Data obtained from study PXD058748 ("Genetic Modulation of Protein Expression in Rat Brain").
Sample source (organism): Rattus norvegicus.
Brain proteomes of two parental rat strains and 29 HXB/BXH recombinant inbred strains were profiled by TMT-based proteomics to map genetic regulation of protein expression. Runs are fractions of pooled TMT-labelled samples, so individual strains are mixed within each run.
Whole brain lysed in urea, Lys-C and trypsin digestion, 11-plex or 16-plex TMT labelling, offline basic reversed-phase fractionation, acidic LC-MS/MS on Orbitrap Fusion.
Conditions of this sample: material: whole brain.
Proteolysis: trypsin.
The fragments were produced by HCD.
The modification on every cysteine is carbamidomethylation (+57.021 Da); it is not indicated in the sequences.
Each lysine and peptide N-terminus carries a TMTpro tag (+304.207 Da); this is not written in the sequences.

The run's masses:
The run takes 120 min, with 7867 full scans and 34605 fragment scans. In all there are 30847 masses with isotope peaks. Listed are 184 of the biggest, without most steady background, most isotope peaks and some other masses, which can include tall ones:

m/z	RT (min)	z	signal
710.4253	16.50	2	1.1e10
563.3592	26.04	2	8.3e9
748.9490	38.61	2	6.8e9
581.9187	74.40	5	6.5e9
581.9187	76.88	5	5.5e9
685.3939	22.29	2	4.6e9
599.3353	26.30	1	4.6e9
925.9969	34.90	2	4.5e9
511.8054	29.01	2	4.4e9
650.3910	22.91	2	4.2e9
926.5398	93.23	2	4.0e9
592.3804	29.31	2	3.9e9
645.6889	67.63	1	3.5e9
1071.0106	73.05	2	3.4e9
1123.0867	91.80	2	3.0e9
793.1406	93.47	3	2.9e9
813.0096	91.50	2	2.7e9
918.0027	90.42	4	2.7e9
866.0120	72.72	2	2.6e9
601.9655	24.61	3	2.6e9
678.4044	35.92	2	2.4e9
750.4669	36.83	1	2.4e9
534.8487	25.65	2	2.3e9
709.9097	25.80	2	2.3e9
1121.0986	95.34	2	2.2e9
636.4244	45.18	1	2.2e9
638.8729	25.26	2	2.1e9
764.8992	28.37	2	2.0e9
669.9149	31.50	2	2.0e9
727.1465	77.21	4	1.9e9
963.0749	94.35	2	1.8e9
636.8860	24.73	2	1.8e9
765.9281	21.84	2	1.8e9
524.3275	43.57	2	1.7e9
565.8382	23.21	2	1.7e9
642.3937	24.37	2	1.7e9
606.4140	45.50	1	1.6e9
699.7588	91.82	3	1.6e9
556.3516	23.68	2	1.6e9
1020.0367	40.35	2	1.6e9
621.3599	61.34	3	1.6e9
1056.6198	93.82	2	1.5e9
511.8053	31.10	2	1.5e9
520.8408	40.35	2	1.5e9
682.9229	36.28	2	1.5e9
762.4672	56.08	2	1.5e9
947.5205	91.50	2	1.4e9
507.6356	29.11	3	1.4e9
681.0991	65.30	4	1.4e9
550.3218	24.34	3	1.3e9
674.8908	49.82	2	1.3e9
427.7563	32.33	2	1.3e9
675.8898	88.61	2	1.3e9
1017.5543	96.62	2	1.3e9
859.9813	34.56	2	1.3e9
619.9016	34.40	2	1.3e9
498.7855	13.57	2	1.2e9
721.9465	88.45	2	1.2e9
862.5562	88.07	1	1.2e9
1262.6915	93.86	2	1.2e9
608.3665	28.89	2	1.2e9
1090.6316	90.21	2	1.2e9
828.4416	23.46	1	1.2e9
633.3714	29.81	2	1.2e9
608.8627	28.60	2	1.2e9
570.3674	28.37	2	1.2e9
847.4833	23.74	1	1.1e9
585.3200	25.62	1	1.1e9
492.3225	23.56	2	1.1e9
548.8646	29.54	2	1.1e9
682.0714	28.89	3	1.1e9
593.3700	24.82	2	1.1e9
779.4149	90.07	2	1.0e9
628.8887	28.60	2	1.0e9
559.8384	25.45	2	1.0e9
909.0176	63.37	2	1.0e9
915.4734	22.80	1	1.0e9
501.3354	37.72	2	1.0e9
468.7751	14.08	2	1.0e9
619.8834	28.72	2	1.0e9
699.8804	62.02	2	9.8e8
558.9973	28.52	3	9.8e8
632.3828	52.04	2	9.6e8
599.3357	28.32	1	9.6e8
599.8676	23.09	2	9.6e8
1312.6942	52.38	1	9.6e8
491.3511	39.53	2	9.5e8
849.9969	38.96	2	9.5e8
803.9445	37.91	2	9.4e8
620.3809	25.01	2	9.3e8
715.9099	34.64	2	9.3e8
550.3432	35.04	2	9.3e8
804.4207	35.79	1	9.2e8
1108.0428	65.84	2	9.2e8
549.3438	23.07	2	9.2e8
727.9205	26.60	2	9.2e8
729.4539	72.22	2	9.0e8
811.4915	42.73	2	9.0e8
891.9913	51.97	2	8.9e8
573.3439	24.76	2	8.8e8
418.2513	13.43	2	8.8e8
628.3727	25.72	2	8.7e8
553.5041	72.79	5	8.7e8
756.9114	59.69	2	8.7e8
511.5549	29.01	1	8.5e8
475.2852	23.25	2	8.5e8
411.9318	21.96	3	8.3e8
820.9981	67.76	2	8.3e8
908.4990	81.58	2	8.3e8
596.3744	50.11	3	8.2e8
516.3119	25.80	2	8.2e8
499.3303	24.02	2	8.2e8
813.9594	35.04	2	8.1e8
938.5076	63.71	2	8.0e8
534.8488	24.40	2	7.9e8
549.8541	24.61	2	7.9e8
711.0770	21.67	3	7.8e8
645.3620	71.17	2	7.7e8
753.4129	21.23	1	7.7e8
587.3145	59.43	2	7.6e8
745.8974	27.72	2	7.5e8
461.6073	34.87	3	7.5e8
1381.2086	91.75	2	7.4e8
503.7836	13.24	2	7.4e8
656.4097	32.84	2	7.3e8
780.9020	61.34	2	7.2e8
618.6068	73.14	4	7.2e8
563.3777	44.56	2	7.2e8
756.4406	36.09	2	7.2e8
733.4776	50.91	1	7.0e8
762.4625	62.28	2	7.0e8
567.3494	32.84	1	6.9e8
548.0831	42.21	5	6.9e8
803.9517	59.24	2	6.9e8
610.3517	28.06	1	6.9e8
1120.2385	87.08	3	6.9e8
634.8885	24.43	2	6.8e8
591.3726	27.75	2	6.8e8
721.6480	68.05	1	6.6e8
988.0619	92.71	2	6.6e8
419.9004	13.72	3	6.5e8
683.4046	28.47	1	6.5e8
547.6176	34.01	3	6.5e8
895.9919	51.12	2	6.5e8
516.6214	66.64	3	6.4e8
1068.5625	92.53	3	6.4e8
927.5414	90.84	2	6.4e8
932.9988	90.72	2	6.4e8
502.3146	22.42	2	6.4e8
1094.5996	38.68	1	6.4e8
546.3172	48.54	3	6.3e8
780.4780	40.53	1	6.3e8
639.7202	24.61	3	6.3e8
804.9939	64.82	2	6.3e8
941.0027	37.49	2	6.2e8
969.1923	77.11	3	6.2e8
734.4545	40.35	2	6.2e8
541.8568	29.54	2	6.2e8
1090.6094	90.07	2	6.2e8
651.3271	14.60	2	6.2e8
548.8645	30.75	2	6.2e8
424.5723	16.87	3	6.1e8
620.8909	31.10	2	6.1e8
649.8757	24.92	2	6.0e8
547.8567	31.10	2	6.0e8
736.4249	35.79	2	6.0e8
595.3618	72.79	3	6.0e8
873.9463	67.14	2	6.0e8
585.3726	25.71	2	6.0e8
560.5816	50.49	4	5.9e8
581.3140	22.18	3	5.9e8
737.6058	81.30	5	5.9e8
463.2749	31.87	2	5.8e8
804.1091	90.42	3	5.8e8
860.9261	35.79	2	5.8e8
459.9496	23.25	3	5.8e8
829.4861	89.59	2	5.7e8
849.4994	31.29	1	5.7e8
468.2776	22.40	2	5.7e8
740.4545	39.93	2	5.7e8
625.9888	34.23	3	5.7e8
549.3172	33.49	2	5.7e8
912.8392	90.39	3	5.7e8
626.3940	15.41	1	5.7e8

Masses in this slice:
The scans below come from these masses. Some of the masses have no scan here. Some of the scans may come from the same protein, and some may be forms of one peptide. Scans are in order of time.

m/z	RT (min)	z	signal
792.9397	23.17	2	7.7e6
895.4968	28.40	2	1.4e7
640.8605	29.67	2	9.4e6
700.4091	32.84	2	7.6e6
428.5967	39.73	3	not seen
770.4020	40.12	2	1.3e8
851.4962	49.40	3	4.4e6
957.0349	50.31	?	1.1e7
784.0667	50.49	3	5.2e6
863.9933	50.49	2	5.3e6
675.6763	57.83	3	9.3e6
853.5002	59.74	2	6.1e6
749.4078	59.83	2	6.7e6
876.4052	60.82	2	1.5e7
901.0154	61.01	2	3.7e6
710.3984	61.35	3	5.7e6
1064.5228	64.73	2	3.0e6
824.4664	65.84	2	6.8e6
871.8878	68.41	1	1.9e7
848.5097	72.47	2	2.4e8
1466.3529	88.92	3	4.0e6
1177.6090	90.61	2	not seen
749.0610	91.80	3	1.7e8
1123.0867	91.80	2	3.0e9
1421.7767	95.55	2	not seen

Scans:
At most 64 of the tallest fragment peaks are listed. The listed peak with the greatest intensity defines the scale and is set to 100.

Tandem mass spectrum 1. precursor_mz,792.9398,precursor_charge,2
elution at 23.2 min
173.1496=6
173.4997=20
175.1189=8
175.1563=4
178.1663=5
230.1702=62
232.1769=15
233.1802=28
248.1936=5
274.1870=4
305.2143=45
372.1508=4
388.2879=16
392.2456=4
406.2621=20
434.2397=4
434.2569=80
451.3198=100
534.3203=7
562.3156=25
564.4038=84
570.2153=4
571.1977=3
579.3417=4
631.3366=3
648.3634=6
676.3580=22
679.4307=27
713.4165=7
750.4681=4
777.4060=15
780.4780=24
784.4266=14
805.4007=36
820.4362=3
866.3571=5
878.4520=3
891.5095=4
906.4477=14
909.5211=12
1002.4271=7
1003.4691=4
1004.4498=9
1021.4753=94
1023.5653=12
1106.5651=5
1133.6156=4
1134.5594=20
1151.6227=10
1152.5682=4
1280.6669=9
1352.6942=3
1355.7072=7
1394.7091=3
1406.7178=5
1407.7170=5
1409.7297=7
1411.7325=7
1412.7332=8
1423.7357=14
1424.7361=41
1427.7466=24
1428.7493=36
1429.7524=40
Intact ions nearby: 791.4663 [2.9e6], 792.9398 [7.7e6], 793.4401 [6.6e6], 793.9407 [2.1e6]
Possible peptides:
* EQNETDIK, probability 99%
Fragment ions:
- 305.2143: whole tag
- 372.1508: internal-QNE
- 406.2621: a1
- 434.2569: b1
- 451.3198: y1
- 534.3203: a2
- 562.3156: b2
- 564.4038: y2
- 648.3634: a3
- 676.3580: b3
- 679.4307: y3
- 777.4060: a4
- 780.4780: y4
- 784.4266: prec-NH3^2
- 805.4007: b4
- 878.4520: a5
- 891.5095: y5-H2O
- 906.4477: b5
- 909.5211: y5
- 1003.4691: b6-H2O
- 1004.4498: b6-NH3
- 1021.4753: b6
- 1023.5653: y6
- 1106.5651: a7
- 1133.6156: y7-H2O
- 1134.5594: b7
- 1151.6227: y7

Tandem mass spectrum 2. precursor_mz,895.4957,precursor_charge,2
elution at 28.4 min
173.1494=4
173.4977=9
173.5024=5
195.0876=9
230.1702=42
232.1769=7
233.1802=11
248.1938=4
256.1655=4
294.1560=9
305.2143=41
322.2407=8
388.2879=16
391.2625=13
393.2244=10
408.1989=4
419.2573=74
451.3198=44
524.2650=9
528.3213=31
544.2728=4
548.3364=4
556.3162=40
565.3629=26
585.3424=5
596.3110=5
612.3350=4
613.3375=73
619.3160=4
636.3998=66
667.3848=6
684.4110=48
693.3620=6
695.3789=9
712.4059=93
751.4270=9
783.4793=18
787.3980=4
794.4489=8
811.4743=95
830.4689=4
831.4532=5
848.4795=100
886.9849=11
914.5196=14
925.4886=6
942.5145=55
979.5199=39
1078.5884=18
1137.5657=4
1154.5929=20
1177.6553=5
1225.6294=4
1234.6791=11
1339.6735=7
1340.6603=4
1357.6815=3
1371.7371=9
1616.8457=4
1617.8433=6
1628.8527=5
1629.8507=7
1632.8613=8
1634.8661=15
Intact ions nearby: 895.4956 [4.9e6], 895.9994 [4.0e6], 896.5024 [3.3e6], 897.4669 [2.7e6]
Possible peptides:
* NHGVVMPDANK, probability 99%
Fragment ions:
- 195.0876: internal-HG
- 256.1655: internal-GVV
- 294.1560: internal-HGV
- 305.2143: whole tag
- 391.2625: a1
- 393.2244: internal-HGVV
- 419.2573: b1
- 451.3198: y1
- 528.3213: a2
- 548.3364: y2-NH3
- 556.3162: b2
- 565.3629: y2
- 585.3424: a3
- 596.3110: b3-NH3
- 613.3375: b3
- 636.3998: y3
- 684.4110: a4
- 695.3789: b4-NH3
- 712.4059: b4
- 751.4270: y4
- 783.4793: a5
- 794.4489: b5-NH3
- 811.4743: b5
- 830.4689: y5-H2O
- 831.4532: y5-NH3
- 848.4795: y5
- 886.9849: prec-NH3^2
- 914.5196: a6
- 925.4886: b6-NH3
- 942.5145: b6
- 979.5199: y6
- 1078.5884: y7
- 1137.5657: b8-NH3
- 1154.5929: b8
- 1177.6553: y8
- 1225.6294: b9
- 1234.6791: y9
- 1339.6735: b10
- 1371.7371: y10

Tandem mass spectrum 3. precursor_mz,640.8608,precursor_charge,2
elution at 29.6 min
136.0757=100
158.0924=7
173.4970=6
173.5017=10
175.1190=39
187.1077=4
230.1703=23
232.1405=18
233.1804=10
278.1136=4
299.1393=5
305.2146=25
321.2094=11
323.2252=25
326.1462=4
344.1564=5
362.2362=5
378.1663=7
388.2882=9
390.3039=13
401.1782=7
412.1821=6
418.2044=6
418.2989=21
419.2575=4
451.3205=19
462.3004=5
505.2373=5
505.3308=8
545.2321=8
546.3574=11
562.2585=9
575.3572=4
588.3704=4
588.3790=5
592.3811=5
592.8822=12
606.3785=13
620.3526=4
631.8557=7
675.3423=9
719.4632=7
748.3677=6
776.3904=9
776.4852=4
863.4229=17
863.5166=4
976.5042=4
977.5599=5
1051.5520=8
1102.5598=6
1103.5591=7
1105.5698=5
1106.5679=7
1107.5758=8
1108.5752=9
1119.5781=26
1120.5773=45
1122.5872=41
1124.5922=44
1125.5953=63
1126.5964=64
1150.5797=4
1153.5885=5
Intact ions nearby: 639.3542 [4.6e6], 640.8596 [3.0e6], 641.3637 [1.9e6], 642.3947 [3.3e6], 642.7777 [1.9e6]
Possible peptides:
* LSTLGSGGER, probability 99%
Fragment ions:
- 158.0924: y1-NH3
- 175.1190: y1
- 305.2146: whole tag
- 344.1564: y3-NH3
- 390.3039: a1
- 401.1782: y4-NH3
- 418.2044: y4
- 418.2989: b1
- 505.2373: y5
- 505.3308: b2
- 545.2321: y6-NH3
- 562.2585: y6
- 588.3704: b3-H2O
- 606.3785: b3
- 631.8557: prec-H2O^2
- 675.3423: y7
- 719.4632: b4
- 776.3904: y8
- 776.4852: b5
- 863.4229: y9
- 863.5166: b6
- 977.5599: b8

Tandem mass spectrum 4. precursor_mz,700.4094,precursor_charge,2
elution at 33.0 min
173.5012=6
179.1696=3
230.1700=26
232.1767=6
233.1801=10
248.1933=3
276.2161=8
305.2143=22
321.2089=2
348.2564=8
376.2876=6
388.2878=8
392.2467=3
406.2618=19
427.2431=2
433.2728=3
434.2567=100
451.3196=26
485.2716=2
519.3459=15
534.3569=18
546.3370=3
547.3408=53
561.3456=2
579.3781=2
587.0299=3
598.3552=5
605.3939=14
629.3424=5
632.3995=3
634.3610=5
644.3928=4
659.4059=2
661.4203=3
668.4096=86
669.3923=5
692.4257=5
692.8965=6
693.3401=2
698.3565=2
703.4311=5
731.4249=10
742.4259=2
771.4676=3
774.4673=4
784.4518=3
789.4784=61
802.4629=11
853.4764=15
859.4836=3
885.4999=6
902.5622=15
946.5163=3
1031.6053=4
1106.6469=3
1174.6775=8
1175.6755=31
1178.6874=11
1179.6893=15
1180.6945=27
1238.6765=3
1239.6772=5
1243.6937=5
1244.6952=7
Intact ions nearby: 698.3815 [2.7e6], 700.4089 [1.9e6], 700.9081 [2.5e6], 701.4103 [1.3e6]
Possible peptides:
* ELPSAM(ox)K, probability 99%
Fragment ions:
- 305.2143: whole tag
- 406.2618: a1
- 427.2431: y5^2
- 434.2567: b1
- 451.3196: y1
- 519.3459: a2
- 534.3569: y2-CH4SO
- 547.3408: b2
- 598.3552: y2
- 605.3939: y3-CH4SO
- 644.3928: b3
- 668.4096: prec-CH4SO^2
- 669.3923: y3
- 692.4257: y4-CH4SO
- 703.4311: a4
- 731.4249: b4
- 774.4673: a5
- 784.4518: b5-H2O
- 789.4784: y5-CH4SO
- 802.4629: b5
- 853.4764: y5
- 885.4999: b6-CH4SO
- 902.5622: y6-CH4SO

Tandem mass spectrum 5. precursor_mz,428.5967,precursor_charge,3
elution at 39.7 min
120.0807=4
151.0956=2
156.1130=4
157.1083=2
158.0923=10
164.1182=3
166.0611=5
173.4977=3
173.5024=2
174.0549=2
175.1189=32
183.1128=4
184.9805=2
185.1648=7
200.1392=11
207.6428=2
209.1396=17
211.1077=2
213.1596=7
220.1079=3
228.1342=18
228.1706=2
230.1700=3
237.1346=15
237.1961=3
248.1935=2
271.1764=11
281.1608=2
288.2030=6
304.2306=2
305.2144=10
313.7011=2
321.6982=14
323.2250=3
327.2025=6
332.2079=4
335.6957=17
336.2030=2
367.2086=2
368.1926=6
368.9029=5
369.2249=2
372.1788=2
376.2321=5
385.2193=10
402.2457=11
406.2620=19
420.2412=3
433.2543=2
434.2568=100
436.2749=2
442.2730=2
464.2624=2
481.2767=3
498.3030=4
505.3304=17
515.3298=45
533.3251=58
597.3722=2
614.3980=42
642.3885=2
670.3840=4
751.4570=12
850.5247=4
Possible peptides:
* EVHVLNLR, probability 99%
Fragment ions:
- 157.1083: y1-H2O
- 158.0923: y1-NH3
- 175.1189: y1
- 185.1648: internal-VL-CO
- 200.1392: internal-LN-CO
- 209.1396: internal-VH-CO
- 213.1596: internal-VL
- 228.1342: internal-LN
- 237.1346: internal-VH
- 271.1764: y2-NH3
- 288.2030: y2
- 305.2144: whole tag
- 327.2025: internal-VLN
- 335.6957: b3^2
- 336.2030: internal-VHV
- 376.2321: y6^2
- 385.2193: y3-NH3
- 402.2457: y3
- 406.2620: a1
- 434.2568: b1
- 464.2624: internal-HVLN
- 498.3030: y4-NH3
- 505.3304: a2
- 515.3298: y4
- 533.3251: b2
- 597.3722: y5-NH3
- 614.3980: y5
- 642.3885: a3
- 670.3840: b3
- 751.4570: y6
- 850.5247: y7

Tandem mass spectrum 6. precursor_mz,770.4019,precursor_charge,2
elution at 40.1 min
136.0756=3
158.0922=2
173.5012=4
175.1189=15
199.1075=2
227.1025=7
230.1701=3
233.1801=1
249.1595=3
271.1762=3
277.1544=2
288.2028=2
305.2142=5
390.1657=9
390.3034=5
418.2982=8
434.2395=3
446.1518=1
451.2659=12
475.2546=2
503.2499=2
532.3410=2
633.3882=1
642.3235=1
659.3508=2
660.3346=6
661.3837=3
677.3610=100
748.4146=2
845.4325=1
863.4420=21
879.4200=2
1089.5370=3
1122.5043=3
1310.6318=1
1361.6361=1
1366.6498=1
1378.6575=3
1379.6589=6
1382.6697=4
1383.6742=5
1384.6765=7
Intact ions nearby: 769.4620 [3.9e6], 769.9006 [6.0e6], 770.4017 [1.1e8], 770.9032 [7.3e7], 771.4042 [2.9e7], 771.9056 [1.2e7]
Possible peptides:
* INESDPEYLR, probability 99%
Fragment ions:
- 136.0756: imm Y
- 158.0922: y1-NH3
- 175.1189: y1
- 199.1075: internal-PE-CO
- 227.1025: internal-PE
- 249.1595: internal-YL-CO
- 271.1762: y2-NH3
- 277.1544: internal-YL
- 288.2028: y2
- 305.2142: whole tag
- 390.1657: internal-PEY
- 390.3034: a1
- 418.2982: b1
- 434.2395: y3-NH3
- 446.1518: internal-NESD
- 451.2659: y3
- 503.2499: internal-PEYL
- 532.3410: b2
- 633.3882: a3
- 659.3508: y5-H2O
- 660.3346: y5-NH3
- 661.3837: b3
- 677.3610: y5
- 748.4146: b4
- 845.4325: b5-H2O
- 863.4420: b5
- 879.4200: y7
- 1089.5370: b7
- 1122.5043: y9

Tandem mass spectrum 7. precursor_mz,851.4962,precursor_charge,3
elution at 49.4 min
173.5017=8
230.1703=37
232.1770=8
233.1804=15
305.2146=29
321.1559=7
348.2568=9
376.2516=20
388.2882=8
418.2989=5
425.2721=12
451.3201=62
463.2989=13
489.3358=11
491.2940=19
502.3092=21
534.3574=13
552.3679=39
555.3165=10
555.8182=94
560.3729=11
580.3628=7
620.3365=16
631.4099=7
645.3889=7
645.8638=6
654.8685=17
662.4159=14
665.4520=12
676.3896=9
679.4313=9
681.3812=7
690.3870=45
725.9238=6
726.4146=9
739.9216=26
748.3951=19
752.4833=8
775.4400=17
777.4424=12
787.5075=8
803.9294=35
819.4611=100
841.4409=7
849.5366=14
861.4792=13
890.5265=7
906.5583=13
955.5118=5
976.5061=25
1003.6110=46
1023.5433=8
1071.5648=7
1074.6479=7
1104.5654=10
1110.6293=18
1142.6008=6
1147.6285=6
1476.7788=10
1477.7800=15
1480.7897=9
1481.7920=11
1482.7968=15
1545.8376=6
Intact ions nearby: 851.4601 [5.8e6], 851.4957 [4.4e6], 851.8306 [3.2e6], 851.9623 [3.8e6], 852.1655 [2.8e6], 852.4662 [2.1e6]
Possible peptides:
* EKEDPTAVAPGPSLTK, probability 99%
Fragment ions:
- 305.2146: whole tag
- 425.2721: y5^2
- 451.3201: y1
- 502.3092: y7^2
- 534.3574: y2-H2O
- 552.3679: y2
- 555.8182: b4^2
- 645.8638: b6-H2O^2
- 654.8685: b6^2
- 665.4520: y3
- 681.3812: b7-H2O^2
- 690.3870: b7^2
- 739.9216: b8^2
- 752.4833: y4
- 775.4400: b9^2
- 849.5366: y5
- 906.5583: y6
- 1003.6110: y7
- 1074.6479: y8
- 1110.6293: b4
Another precursor seems to contribute: ALAAGGYDVEK (2+, m/z 851.49): b2 489.3358, b3 560.3729, y2 580.3628, b4 631.4099, y3 679.4313, b8 1023.5433, y7 1071.5648, y8 1142.6008

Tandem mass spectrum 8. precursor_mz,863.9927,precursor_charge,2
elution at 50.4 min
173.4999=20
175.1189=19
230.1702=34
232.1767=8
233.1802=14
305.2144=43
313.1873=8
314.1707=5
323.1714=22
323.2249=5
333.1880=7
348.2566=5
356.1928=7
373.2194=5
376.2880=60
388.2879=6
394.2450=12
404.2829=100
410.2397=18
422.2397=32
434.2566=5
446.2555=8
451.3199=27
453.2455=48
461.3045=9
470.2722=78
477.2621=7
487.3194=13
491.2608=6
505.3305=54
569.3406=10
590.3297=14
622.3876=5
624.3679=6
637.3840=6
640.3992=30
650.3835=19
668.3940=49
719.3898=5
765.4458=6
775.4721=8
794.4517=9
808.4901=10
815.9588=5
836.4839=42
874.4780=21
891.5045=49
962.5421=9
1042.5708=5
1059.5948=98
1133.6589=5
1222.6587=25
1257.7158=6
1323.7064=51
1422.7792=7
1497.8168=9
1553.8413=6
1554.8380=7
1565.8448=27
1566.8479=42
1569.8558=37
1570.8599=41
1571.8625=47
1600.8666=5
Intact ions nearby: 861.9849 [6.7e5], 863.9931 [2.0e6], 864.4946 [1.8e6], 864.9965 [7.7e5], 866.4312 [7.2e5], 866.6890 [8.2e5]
Possible peptides:
* VTYPAPPQVPPTR, probability 99%
Fragment ions:
- 175.1189: y1
- 305.2144: whole tag
- 323.1714: internal-PPQ
- 356.1928: y3-NH3
- 373.2194: y3
- 376.2880: a1
- 404.2829: b1
- 422.2397: internal-PPQV
- 446.2555: y8^2
- 453.2455: y4-NH3
- 470.2722: y4
- 487.3194: b2-H2O
- 491.2608: internal-PAPPQ
- 505.3305: b2
- 569.3406: y5
- 590.3297: internal-PAPPQV
- 640.3992: a3
- 650.3835: b3-H2O
- 668.3940: b3
- 765.4458: b4
- 794.4517: y7
- 808.4901: a5
- 836.4839: b5
- 874.4780: y8-NH3
- 891.5045: y8
- 962.5421: y9
- 1042.5708: y10-NH3
- 1059.5948: y10
- 1222.6587: y11
- 1257.7158: b9
- 1323.7064: y12

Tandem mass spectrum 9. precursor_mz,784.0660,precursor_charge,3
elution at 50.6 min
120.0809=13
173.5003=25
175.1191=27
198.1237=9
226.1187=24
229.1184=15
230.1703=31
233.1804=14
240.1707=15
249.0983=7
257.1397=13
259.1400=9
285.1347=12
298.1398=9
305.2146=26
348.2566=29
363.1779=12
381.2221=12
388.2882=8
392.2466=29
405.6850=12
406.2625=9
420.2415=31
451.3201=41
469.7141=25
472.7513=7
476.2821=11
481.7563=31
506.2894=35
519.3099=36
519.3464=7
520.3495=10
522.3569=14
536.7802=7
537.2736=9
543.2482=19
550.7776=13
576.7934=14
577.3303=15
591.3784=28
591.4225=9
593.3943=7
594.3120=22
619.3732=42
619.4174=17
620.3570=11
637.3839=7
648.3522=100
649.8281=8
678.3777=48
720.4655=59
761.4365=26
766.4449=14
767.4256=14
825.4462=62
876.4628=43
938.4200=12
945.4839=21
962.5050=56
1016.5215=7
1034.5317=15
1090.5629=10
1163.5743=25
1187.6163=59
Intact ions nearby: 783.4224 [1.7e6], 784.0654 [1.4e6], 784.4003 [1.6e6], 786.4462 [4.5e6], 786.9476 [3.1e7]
Possible peptides:
* DVELDSAEPQHFTTTVTR, probability 99%
Fragment ions:
- 120.0809: imm F
- 175.1191: y1
- 198.1237: internal-PQ-CO
- 226.1187: internal-PQ
- 229.1184: internal-VE
- 257.1397: internal-HF-CO
- 259.1400: y2-NH3
- 285.1347: internal-HF
- 298.1398: internal-AEP
- 305.2146: whole tag
- 363.1779: internal-PQH
- 392.2466: a1
- 420.2415: b1
- 472.7513: y8-H2O^2
- 476.2821: y4
- 481.7563: y8^2
- 519.3099: b2
- 536.7802: y9-H2O^2
- 537.2736: y9-NH3^2
- 577.3303: y5
- 594.3120: y10^2
- 620.3570: a3
- 648.3522: b3
- 649.8281: y11-H2O^2
- 678.3777: y6
- 761.4365: b4
- 825.4462: y7
- 876.4628: b5
- 945.4839: b6-H2O
- 962.5050: y8
- 1016.5215: b7-H2O
- 1034.5317: b7
- 1090.5629: y9
- 1163.5743: b8
- 1187.6163: y10

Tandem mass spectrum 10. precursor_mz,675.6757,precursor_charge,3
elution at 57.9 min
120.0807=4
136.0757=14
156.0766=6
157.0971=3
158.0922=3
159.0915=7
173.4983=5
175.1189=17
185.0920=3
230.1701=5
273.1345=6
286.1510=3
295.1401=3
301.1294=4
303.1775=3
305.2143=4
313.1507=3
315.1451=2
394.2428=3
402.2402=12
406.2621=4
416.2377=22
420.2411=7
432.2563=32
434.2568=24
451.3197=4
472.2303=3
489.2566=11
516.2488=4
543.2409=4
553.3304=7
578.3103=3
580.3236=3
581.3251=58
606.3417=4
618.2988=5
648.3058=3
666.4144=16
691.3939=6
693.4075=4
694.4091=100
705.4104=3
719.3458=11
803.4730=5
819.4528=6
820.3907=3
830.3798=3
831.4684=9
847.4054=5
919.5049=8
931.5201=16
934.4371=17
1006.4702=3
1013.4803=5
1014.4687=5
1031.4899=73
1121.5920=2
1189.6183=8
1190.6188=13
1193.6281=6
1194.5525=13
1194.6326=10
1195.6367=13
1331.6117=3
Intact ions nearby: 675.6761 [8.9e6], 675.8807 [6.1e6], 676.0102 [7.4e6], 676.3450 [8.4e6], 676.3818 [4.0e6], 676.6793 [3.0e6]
Possible peptides:
* EFLHYPSQTEWQR, probability 99%
Fragment ions:
- 120.0807: imm F
- 136.0757: imm Y
- 157.0971: internal-PS-CO
- 158.0922: y1-NH3
- 159.0915: imm W
- 175.1189: y1
- 185.0920: internal-PS
- 273.1345: internal-HY-CO
- 286.1510: y2-NH3
- 295.1401: internal-PSQ-H2O
- 301.1294: internal-HY
- 303.1775: y2
- 305.2143: whole tag
- 313.1507: internal-PSQ
- 315.1451: internal-WQ
- 406.2621: a1
- 416.2377: b4^2
- 434.2568: b1
- 472.2303: y3-NH3
- 489.2566: y3
- 516.2488: y8^2
- 543.2409: internal-PSQTE
- 553.3304: a2
- 581.3251: b2
- 618.2988: y4
- 666.4144: a3
- 694.4091: b3
- 719.3458: y5
- 803.4730: a4
- 830.3798: y6-NH3
- 831.4684: b4
- 847.4054: y6
- 934.4371: y7
- 1013.4803: y8-H2O
- 1014.4687: y8-NH3
- 1031.4899: y8
- 1194.5525: y9
- 1331.6117: y10

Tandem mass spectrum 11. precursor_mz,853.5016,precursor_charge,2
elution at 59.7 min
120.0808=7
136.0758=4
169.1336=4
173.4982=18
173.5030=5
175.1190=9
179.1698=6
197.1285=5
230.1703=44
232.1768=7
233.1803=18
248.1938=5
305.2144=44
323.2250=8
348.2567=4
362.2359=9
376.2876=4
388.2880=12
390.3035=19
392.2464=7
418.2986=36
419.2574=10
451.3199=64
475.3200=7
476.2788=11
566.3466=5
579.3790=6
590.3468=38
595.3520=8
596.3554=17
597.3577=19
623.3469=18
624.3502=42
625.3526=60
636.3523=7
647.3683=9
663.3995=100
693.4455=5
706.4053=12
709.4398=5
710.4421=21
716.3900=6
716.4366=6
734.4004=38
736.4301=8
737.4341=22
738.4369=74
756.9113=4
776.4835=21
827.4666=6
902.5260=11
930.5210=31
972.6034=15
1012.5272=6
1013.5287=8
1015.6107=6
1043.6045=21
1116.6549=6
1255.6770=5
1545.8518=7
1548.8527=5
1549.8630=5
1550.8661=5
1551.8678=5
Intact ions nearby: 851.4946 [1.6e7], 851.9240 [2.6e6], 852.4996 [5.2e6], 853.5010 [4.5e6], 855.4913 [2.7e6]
Possible peptides:
* IGDGSPVLPDK, probability 99%
Fragment ions:
- 169.1336: internal-PV-CO
- 197.1285: internal-PV
- 305.2144: whole tag
- 390.3035: a1
- 418.2986: b1
- 451.3199: y1
- 475.3200: b2
- 566.3466: y2
- 590.3468: b3
- 647.3683: b4
- 663.3995: y3
- 706.4053: a5
- 716.3900: b5-H2O
- 734.4004: b5
- 776.4835: y4
- 902.5260: a7
- 930.5210: b7
- 972.6034: y6
- 1015.6107: a8
- 1043.6045: b8
- 1116.6549: y8
- 1255.6770: b10

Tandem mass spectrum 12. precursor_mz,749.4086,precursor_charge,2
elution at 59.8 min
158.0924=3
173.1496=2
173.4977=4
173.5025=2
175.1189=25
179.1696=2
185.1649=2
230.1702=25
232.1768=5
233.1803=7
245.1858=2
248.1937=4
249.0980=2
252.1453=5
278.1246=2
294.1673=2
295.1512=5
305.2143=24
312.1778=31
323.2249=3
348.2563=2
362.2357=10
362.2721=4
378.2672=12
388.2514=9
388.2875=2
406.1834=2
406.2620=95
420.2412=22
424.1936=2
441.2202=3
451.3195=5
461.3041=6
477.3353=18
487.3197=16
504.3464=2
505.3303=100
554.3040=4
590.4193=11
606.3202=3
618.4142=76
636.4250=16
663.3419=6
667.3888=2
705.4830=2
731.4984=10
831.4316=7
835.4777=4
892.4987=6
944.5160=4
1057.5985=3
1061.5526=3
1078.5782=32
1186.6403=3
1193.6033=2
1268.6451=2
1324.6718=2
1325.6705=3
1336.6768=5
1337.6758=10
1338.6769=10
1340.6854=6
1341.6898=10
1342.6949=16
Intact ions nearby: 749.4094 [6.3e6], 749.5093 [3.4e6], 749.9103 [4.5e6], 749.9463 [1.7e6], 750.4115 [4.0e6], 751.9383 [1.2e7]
Possible peptides:
* DWGPALLEHR, probability 99%
Fragment ions:
- 158.0924: y1-NH3
- 175.1189: y1
- 294.1673: y2-H2O
- 295.1512: y2-NH3
- 305.2143: whole tag
- 312.1778: y2
- 420.2412: b1
- 424.1936: y3-NH3
- 441.2202: y3
- 554.3040: y4
- 606.3202: b2
- 663.3419: b3
- 667.3888: y5
- 831.4316: b5
- 835.4777: y7
- 892.4987: y8
- 944.5160: b6
- 1057.5985: b7
- 1061.5526: y9-NH3
- 1078.5782: y9
- 1186.6403: b8

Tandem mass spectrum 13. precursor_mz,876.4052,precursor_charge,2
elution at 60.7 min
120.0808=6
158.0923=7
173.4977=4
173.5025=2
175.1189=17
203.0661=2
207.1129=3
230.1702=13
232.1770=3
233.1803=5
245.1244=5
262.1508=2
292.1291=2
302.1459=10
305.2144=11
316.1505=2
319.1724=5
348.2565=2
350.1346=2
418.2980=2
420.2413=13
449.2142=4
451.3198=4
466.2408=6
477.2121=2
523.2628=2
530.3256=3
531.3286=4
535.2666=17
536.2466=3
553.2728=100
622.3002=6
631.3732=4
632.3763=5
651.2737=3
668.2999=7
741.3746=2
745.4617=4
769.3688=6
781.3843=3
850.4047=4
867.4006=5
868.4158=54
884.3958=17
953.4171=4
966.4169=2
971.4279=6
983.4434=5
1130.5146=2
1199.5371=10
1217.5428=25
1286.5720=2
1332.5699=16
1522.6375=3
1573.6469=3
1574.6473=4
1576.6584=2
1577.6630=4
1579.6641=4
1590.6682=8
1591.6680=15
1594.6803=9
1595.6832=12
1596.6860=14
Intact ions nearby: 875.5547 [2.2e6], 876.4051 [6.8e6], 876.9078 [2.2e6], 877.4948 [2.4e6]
Possible peptides:
* DDSFDSLDSFGSR, probability 99%
Fragment ions:
- 120.0808: imm F
- 158.0923: y1-NH3
- 175.1189: y1
- 203.0661: internal-DS
- 245.1244: y2-NH3
- 262.1508: y2
- 292.1291: internal-SFG
- 302.1459: y3-NH3
- 305.2144: whole tag
- 316.1505: internal-DSL
- 319.1724: y3
- 350.1346: internal-DSF
- 420.2413: b1
- 449.2142: y4-NH3
- 466.2408: y4
- 535.2666: b2
- 536.2466: y5-NH3
- 553.2728: y5
- 622.3002: b3
- 651.2737: y6-NH3
- 668.2999: y6
- 741.3746: a4
- 769.3688: b4
- 781.3843: y7
- 850.4047: y8-H2O
- 867.4006: prec-H2O^2
- 868.4158: y8
- 884.3958: b5
- 953.4171: b6-H2O
- 966.4169: y9-NH3
- 971.4279: b6
- 983.4434: y9
- 1130.5146: y10
- 1199.5371: b8
- 1217.5428: y11
- 1286.5720: b9
- 1332.5699: y12

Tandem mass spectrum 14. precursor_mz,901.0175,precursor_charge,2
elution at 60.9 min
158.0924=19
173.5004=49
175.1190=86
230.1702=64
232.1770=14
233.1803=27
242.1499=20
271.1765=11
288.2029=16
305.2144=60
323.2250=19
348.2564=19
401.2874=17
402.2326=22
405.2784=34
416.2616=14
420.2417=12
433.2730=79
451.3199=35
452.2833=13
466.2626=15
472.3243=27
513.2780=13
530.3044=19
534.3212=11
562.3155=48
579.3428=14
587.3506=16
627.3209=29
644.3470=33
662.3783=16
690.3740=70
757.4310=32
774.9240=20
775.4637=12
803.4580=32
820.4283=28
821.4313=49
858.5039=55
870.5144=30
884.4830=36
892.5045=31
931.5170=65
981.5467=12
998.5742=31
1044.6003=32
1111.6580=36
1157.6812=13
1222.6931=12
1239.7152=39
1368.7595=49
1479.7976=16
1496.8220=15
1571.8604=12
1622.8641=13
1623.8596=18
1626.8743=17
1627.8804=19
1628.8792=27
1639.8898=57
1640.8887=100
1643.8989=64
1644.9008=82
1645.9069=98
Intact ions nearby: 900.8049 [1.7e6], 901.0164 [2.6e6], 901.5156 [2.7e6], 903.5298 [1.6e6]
Possible peptides:
* QEQLQLINNQLR, probability 99%
Fragment ions:
- 158.0924: y1-NH3
- 175.1190: y1
- 242.1499: internal-QL
- 271.1765: y2-NH3
- 288.2029: y2
- 305.2144: whole tag
- 405.2784: a1
- 416.2616: y3
- 433.2730: b1
- 513.2780: y4-NH3
- 530.3044: y4
- 534.3212: a2
- 562.3155: b2
- 627.3209: y5-NH3
- 644.3470: y5
- 662.3783: a3
- 690.3740: b3
- 757.4310: y6
- 775.4637: a4
- 803.4580: b4
- 870.5144: y7
- 892.5045: prec-NH3^2
- 931.5170: b5
- 981.5467: y8-NH3
- 998.5742: y8
- 1044.6003: b6
- 1111.6580: y9
- 1157.6812: b7
- 1222.6931: y10-NH3
- 1239.7152: y10
- 1368.7595: y11

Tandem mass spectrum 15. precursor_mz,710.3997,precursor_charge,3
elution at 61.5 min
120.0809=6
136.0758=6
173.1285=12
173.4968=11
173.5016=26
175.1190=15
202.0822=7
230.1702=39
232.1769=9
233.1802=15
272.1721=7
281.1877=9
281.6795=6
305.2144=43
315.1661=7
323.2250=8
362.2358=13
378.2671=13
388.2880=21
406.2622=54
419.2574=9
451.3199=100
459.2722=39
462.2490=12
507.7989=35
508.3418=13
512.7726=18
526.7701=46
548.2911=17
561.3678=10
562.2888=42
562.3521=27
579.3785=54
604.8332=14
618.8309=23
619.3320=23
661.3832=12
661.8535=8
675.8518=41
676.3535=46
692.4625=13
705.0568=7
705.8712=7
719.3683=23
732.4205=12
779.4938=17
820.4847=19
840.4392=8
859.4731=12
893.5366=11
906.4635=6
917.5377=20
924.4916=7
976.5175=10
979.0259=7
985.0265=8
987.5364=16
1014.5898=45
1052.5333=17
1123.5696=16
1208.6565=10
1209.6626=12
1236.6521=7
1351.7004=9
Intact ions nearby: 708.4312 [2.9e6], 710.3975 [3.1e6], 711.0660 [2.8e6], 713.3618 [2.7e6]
Possible peptides:
* REFGEEALNSLQK, probability 99%
Fragment ions:
- 120.0809: imm F
- 281.6795: y2-NH3^2
- 305.2144: whole tag
- 315.1661: internal-LNS
- 451.3199: y1
- 462.2490: b5^2
- 526.7701: b6^2
- 561.3678: y2-H2O
- 562.2888: b7^2
- 579.3785: y2
- 618.8309: b8^2
- 619.3320: b8^2 13C
- 675.8518: b9^2
- 676.3535: b9^2 13C
- 692.4625: y3
- 719.3683: b10^2
- 779.4938: y4
- 893.5366: y5
- 906.4635: b5-NH3
- 1052.5333: b6
- 1123.5696: b7
- 1208.6565: a8
- 1209.6626: a8 13C
- 1236.6521: b8

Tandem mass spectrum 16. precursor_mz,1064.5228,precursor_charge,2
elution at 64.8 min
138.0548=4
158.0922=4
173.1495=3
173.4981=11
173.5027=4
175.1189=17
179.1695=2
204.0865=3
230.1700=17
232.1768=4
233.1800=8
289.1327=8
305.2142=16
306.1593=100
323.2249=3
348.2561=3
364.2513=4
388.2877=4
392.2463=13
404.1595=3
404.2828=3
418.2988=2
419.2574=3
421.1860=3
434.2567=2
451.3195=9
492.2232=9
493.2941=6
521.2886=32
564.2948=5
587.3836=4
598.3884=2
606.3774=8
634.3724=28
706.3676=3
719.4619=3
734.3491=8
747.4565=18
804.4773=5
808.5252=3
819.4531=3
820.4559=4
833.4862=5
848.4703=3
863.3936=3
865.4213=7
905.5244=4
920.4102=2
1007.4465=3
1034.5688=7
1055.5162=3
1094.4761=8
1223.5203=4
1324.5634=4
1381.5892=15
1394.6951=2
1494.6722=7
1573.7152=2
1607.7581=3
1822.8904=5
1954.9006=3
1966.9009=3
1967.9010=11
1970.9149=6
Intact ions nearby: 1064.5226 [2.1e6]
Possible peptides:
* SELLGTESSGELEADMR, probability 99%
Fragment ions:
- 158.0922: y1-NH3
- 175.1189: y1
- 289.1327: y2-NH3
- 305.2142: whole tag
- 306.1593: y2
- 364.2513: a1
- 392.2463: b1
- 404.1595: y3-NH3
- 421.1860: y3
- 492.2232: y4
- 493.2941: a2
- 521.2886: b2
- 606.3774: a3
- 634.3724: b3
- 719.4619: a4
- 734.3491: y6
- 747.4565: b4
- 804.4773: b5
- 863.3936: y7
- 905.5244: b6
- 920.4102: y8
- 1007.4465: y9
- 1034.5688: b7
- 1055.5162: prec-H2O^2
- 1094.4761: y10
- 1223.5203: y11
- 1324.5634: y12
- 1381.5892: y13
- 1394.6951: b11
- 1494.6722: y14
- 1607.7581: y15
- 1822.8904: b15

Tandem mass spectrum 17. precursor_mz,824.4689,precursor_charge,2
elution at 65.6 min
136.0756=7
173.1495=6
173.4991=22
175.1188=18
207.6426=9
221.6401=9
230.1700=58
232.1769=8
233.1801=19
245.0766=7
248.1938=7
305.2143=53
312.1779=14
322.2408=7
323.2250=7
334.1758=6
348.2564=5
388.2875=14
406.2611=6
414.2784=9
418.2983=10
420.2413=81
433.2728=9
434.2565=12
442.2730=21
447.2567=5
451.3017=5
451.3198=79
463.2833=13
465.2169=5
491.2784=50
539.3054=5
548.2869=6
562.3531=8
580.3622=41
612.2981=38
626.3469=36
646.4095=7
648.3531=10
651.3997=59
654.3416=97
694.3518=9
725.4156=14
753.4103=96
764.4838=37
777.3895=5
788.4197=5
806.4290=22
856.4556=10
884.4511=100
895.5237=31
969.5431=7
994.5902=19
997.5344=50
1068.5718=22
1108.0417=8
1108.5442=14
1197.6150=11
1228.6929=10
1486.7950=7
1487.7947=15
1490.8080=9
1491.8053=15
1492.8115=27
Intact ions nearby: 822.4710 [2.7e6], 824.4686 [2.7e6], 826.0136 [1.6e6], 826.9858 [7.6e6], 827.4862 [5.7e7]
Possible peptides:
* DAYVMIAEK, probability 99%
Fragment ions:
- 136.0756: imm Y
- 305.2143: whole tag
- 334.1758: internal-AYV
- 420.2413: b1
- 451.3198: y1
- 463.2833: a2
- 465.2169: internal-AYVM
- 491.2784: b2
- 562.3531: y2-H2O
- 580.3622: y2
- 626.3469: a3
- 651.3997: y3
- 654.3416: b3
- 725.4156: a4
- 753.4103: b4
- 764.4838: y4
- 856.4556: a5
- 884.4511: b5
- 895.5237: y5
- 969.5431: a6
- 994.5902: y6
- 997.5344: b6
- 1068.5718: b7
- 1197.6150: b8
- 1228.6929: y8

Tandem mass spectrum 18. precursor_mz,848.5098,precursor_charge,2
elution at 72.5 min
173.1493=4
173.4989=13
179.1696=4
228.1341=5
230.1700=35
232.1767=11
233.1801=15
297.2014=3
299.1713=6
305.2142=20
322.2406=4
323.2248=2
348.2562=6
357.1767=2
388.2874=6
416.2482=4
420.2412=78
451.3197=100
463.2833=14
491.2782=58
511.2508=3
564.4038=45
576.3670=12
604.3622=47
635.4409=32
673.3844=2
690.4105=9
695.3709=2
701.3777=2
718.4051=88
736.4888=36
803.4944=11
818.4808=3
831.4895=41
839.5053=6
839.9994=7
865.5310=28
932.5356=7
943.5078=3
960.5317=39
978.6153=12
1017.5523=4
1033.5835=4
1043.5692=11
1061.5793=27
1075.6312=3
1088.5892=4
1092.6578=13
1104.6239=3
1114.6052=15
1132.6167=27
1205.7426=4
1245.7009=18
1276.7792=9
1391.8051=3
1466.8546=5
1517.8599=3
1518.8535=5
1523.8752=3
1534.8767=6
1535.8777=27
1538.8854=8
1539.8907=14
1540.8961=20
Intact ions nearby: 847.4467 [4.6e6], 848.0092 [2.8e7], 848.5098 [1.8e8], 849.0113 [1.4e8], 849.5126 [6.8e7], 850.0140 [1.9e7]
Possible peptides:
* DALNIETAIK, probability 99%
Fragment ions:
- 228.1341: internal-LN
- 299.1713: internal-ALN
- 305.2142: whole tag
- 357.1767: internal-NIE
- 420.2412: b1
- 451.3197: y1
- 463.2833: a2
- 491.2782: b2
- 564.4038: y2
- 576.3670: a3
- 604.3622: b3
- 635.4409: y3
- 690.4105: a4
- 701.3777: b4-NH3
- 718.4051: b4
- 736.4888: y4
- 803.4944: a5
- 831.4895: b5
- 839.5053: prec-H2O^2
- 839.9994: prec-NH3^2
- 865.5310: y5
- 932.5356: a6
- 943.5078: b6-NH3
- 960.5317: b6
- 978.6153: y6
- 1033.5835: a7
- 1043.5692: b7-H2O
- 1061.5793: b7
- 1075.6312: y7-NH3
- 1092.6578: y7
- 1104.6239: a8
- 1114.6052: b8-H2O
- 1132.6167: b8
- 1205.7426: y8
- 1245.7009: b9
- 1276.7792: y9

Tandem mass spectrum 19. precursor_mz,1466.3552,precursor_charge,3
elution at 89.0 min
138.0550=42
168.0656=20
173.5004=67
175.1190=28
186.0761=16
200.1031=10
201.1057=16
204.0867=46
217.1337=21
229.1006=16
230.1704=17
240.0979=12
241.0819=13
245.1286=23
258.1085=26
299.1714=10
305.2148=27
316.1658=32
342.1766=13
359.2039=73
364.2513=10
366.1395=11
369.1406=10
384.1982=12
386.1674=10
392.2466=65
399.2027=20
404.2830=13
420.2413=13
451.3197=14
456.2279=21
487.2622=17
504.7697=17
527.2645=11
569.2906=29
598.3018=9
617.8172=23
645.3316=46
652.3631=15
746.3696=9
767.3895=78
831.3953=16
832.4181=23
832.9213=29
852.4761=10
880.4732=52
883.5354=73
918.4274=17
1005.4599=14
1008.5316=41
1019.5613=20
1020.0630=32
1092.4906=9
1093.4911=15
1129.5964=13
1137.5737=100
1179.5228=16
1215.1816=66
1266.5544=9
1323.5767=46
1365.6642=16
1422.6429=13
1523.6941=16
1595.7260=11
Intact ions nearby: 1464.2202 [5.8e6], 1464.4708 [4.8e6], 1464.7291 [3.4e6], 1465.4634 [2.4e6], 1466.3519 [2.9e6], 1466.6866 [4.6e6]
Possible peptides:
* M(ox)YTDIQEPMLNAAQEQFGGNPFATVGSSSSSGEGTQPSR, probability 55%
* MYTDIQEPM(ox)LNAAQEQFGGNPFATVGSSSSSGEGTQPSR, probability 35%
Too few site-determining ions to place the modification firmly.
Fragment ions under the best match:
- 175.1190: y1
- 299.1714: internal-LNA
- 305.2148: whole tag
- 316.1658: internal-PFA
- 342.1766: y3-NH3
- 359.2039: y3
- 386.1674: internal-QEQ
- 456.2279: internal-PMLN
- 487.2622: y4
- 527.2645: internal-PMLNA
- 598.3018: internal-PMLNAA
- 645.3316: y6
- 652.3631: b3-CH4SO
- 767.3895: b4-CH4SO
- 831.3953: b4
- 880.4732: b5-CH4SO
- 918.4274: y9
- 1005.4599: y10
- 1008.5316: b6-CH4SO
- 1092.4906: y11
- 1137.5737: b7-CH4SO
- 1179.5228: y12
- 1266.5544: y13
- 1323.5767: y14
- 1365.6642: b9-CH4SO
- 1422.6429: y15
- 1523.6941: y16

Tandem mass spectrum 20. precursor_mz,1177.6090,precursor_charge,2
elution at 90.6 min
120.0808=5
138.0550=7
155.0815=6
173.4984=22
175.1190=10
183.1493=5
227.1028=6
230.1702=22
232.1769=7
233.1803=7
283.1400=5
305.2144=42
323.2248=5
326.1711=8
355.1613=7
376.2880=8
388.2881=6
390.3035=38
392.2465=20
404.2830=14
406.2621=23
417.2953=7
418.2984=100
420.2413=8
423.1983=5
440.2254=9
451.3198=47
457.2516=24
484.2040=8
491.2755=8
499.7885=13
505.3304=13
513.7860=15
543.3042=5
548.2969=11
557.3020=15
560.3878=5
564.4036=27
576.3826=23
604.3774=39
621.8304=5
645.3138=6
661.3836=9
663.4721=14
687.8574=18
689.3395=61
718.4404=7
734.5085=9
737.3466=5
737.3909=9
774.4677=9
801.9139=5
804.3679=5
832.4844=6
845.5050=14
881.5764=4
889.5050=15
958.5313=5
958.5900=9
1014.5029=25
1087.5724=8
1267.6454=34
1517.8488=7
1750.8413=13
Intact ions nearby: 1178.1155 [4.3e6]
Possible peptides:
* LWPEQEPGVPLDMTPGAGR, probability 99%
Fragment ions:
- 155.0815: internal-PG
- 175.1190: y1
- 227.1028: internal-PE
- 283.1400: internal-PGAG
- 305.2144: whole tag
- 326.1711: internal-PLD
- 355.1613: internal-PEQ
- 390.3035: a1
- 418.2984: b1
- 440.2254: y5-NH3
- 457.2516: y5
- 484.2040: internal-PEQE
- 576.3826: a2
- 604.3774: b2
- 689.3395: y7
- 804.3679: y8
- 958.5313: b5
- 1014.5029: y10
- 1087.5724: b6
- 1267.6454: y13
- 1750.8413: y17

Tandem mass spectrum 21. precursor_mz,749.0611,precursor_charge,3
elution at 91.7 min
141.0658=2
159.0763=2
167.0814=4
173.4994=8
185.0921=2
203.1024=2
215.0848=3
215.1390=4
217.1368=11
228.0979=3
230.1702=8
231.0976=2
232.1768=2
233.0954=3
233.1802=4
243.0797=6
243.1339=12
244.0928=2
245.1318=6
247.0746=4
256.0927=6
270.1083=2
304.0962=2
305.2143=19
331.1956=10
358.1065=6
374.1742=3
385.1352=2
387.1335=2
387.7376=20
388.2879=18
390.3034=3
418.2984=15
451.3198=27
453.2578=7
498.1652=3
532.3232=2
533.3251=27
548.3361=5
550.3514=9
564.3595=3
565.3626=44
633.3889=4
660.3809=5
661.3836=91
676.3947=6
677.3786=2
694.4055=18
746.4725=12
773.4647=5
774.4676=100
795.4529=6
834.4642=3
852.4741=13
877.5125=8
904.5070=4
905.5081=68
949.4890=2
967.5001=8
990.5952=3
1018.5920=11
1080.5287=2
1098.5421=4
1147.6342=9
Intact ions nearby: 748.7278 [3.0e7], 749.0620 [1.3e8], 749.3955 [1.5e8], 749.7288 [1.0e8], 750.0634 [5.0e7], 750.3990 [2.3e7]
Possible peptides:
* IDQLMIEMDGTENK, probability 99%
Fragment ions:
- 141.0658: internal-GT-H2O
- 159.0763: internal-GT
- 203.1024: internal-TE-CO
- 215.1390: internal-IE-CO
- 217.1368: internal-LM-CO
- 231.0976: internal-TE
- 243.1339: internal-IE
- 244.0928: internal-DQ
- 245.1318: internal-LM
- 247.0746: internal-MD
- 304.0962: internal-MDG
- 305.2143: whole tag
- 374.1742: internal-MIE
- 390.3034: a1
- 418.2984: b1
- 451.3198: y1
- 533.3251: b2
- 548.3361: y2-NH3
- 565.3626: y2
- 633.3889: a3
- 661.3836: b3
- 676.3947: y3-H2O
- 677.3786: y3-NH3
- 694.4055: y3
- 746.4725: a4
- 774.4676: b4
- 795.4529: y4
- 834.4642: y5-H2O
- 852.4741: y5
- 877.5125: a5
- 905.5081: b5
- 949.4890: y6-H2O
- 967.5001: y6
- 990.5952: a6
- 1018.5920: b6
- 1080.5287: y7-H2O
- 1098.5421: y7
- 1147.6342: b7

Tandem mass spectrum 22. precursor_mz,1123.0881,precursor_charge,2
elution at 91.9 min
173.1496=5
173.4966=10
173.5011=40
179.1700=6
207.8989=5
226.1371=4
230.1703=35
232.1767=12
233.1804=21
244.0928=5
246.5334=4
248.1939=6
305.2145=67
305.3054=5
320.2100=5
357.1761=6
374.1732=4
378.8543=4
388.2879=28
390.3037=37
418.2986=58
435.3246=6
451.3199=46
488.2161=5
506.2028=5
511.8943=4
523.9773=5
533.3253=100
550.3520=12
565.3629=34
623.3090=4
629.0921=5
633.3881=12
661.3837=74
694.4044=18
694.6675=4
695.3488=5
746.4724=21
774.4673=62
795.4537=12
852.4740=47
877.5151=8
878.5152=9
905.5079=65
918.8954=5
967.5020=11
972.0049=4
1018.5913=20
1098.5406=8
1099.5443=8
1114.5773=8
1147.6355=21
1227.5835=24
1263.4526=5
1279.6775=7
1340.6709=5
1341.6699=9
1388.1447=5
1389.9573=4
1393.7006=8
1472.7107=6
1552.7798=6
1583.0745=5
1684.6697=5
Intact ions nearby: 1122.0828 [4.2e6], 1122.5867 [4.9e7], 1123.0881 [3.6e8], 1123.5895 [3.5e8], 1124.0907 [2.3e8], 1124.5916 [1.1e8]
Same neutral mass as scan 21, in a different charge state and at about the same time. Shared peaks include scan 21's b7, y1, y2, y3, y4, y5, y6 and y7.
Possible peptides:
* IDQLMIEMDGTENK, probability 99%
Fragment ions:
- 244.0928: internal-DQ
- 305.2145: whole tag
- 357.1761: internal-DQL
- 374.1732: internal-MIE
- 390.3037: a1
- 418.2986: b1
- 451.3199: y1
- 488.2161: internal-DQLM
- 533.3253: b2
- 565.3629: y2
- 633.3881: a3
- 661.3837: b3
- 694.4044: y3
- 746.4724: a4
- 774.4673: b4
- 795.4537: y4
- 852.4740: y5
- 877.5151: a5
- 905.5079: b5
- 967.5020: y6
- 1018.5913: b6
- 1098.5406: y7
- 1099.5443: y7 13C
- 1114.5773: prec-NH3^2
- 1147.6355: b7
- 1227.5835: y8
- 1340.6709: y9
- 1393.7006: b9

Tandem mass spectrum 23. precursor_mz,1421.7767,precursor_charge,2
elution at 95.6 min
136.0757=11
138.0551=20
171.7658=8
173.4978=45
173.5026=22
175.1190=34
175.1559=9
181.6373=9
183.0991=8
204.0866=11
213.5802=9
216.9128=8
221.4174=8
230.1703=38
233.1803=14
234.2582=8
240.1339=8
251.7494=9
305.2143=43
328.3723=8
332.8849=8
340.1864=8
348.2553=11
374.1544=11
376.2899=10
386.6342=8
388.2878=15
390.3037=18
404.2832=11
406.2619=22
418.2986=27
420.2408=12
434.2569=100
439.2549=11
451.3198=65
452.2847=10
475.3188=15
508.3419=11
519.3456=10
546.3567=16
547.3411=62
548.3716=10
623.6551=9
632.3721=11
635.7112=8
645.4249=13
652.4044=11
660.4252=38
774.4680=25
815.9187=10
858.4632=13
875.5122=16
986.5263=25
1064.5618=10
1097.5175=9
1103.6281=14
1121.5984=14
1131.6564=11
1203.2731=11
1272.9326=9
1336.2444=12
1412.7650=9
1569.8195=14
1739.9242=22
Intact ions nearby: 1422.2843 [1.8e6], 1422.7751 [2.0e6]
Possible peptides:
* EIINTIDGIGGLGIGEGAPEIVTGSR, probability 90%
Fragment ions:
- 175.1190: y1
- 305.2143: whole tag
- 340.1864: internal-PEI
- 406.2619: a1
- 434.2569: b1
- 439.2549: internal-PEIV
- 519.3456: a2
- 547.3411: b2
- 632.3721: y6
- 660.4252: b3
- 774.4680: b4
- 858.4632: y8
- 875.5122: b5
- 986.5263: y10
- 1103.6281: b7
- 1412.7650: prec-H2O^2
- 1569.8195: y17
- 1739.9242: y19

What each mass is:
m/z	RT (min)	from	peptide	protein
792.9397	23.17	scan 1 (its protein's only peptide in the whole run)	EQNETDIK	Map3k13 (rests on one peptide)
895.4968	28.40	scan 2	NHGVVMPDANK	Aldh6a1
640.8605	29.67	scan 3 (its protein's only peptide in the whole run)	LSTLGSGGER	Pgrmc2 (rests on one peptide)
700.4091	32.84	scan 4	ELPSAM(ox)K	Anxa2
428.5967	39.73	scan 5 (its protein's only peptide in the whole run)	EVHVLNLR	Tgfbr3 (rests on one peptide)
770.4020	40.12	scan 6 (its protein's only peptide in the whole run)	INESDPEYLR	Add3 (rests on one peptide)
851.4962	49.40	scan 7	EKEDPTAVAPGPSLTK	Limch1
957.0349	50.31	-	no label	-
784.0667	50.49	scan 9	DVELDSAEPQHFTTTVTR	Limch1
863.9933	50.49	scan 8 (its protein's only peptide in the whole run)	VTYPAPPQVPPTR	Dlg3 (rests on one peptide)
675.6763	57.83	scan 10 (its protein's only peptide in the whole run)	EFLHYPSQTEWQR	Dock3 (rests on one peptide)
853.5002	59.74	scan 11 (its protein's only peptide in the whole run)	IGDGSPVLPDK	Arl6ip6 (rests on one peptide)
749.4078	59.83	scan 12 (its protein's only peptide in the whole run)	DWGPALLEHR	Slc6a9 (rests on one peptide)
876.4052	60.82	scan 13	DDSFDSLDSFGSR	Limch1
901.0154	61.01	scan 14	QEQLQLINNQLR	Limch1
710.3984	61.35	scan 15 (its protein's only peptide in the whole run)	REFGEEALNSLQK	Nudt9 (rests on one peptide)
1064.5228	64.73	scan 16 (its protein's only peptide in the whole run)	SELLGTESSGELEADMR	Use1 (rests on one peptide)
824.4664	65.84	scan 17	DAYVMIAEK	Prex1
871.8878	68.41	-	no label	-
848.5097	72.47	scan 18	DALNIETAIK	Anxa2
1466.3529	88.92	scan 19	M(ox)YTDIQEPMLNAAQEQFGGNPFATVGSSSSSGEGTQPSR (site uncertain)	Ubqln2
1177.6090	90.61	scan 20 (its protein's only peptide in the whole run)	LWPEQEPGVPLDMTPGAGR	Kndc1 (rests on one peptide)
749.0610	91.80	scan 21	IDQLMIEMDGTENK	Eno1
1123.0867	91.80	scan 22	IDQLMIEMDGTENK	Eno1
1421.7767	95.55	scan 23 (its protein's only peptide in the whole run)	EIINTIDGIGGLGIGEGAPEIVTGSR	Dnaaf10 (rests on one peptide)

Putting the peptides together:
- Scans 4 and 18: 2 peptides of Annexin A2 (Anxa2, Q07936). These scans cover residues 38-47 and 82-88 of its 339 residues.
- Scans 7, 9, 13 and 14: 4 peptides of LIM and calponin homology domains 1 (Limch1, A0A8I5XVC5). These scans cover residues 199-211, 797-808, 1025-1040 and 1103-1120 of its 1561 residues.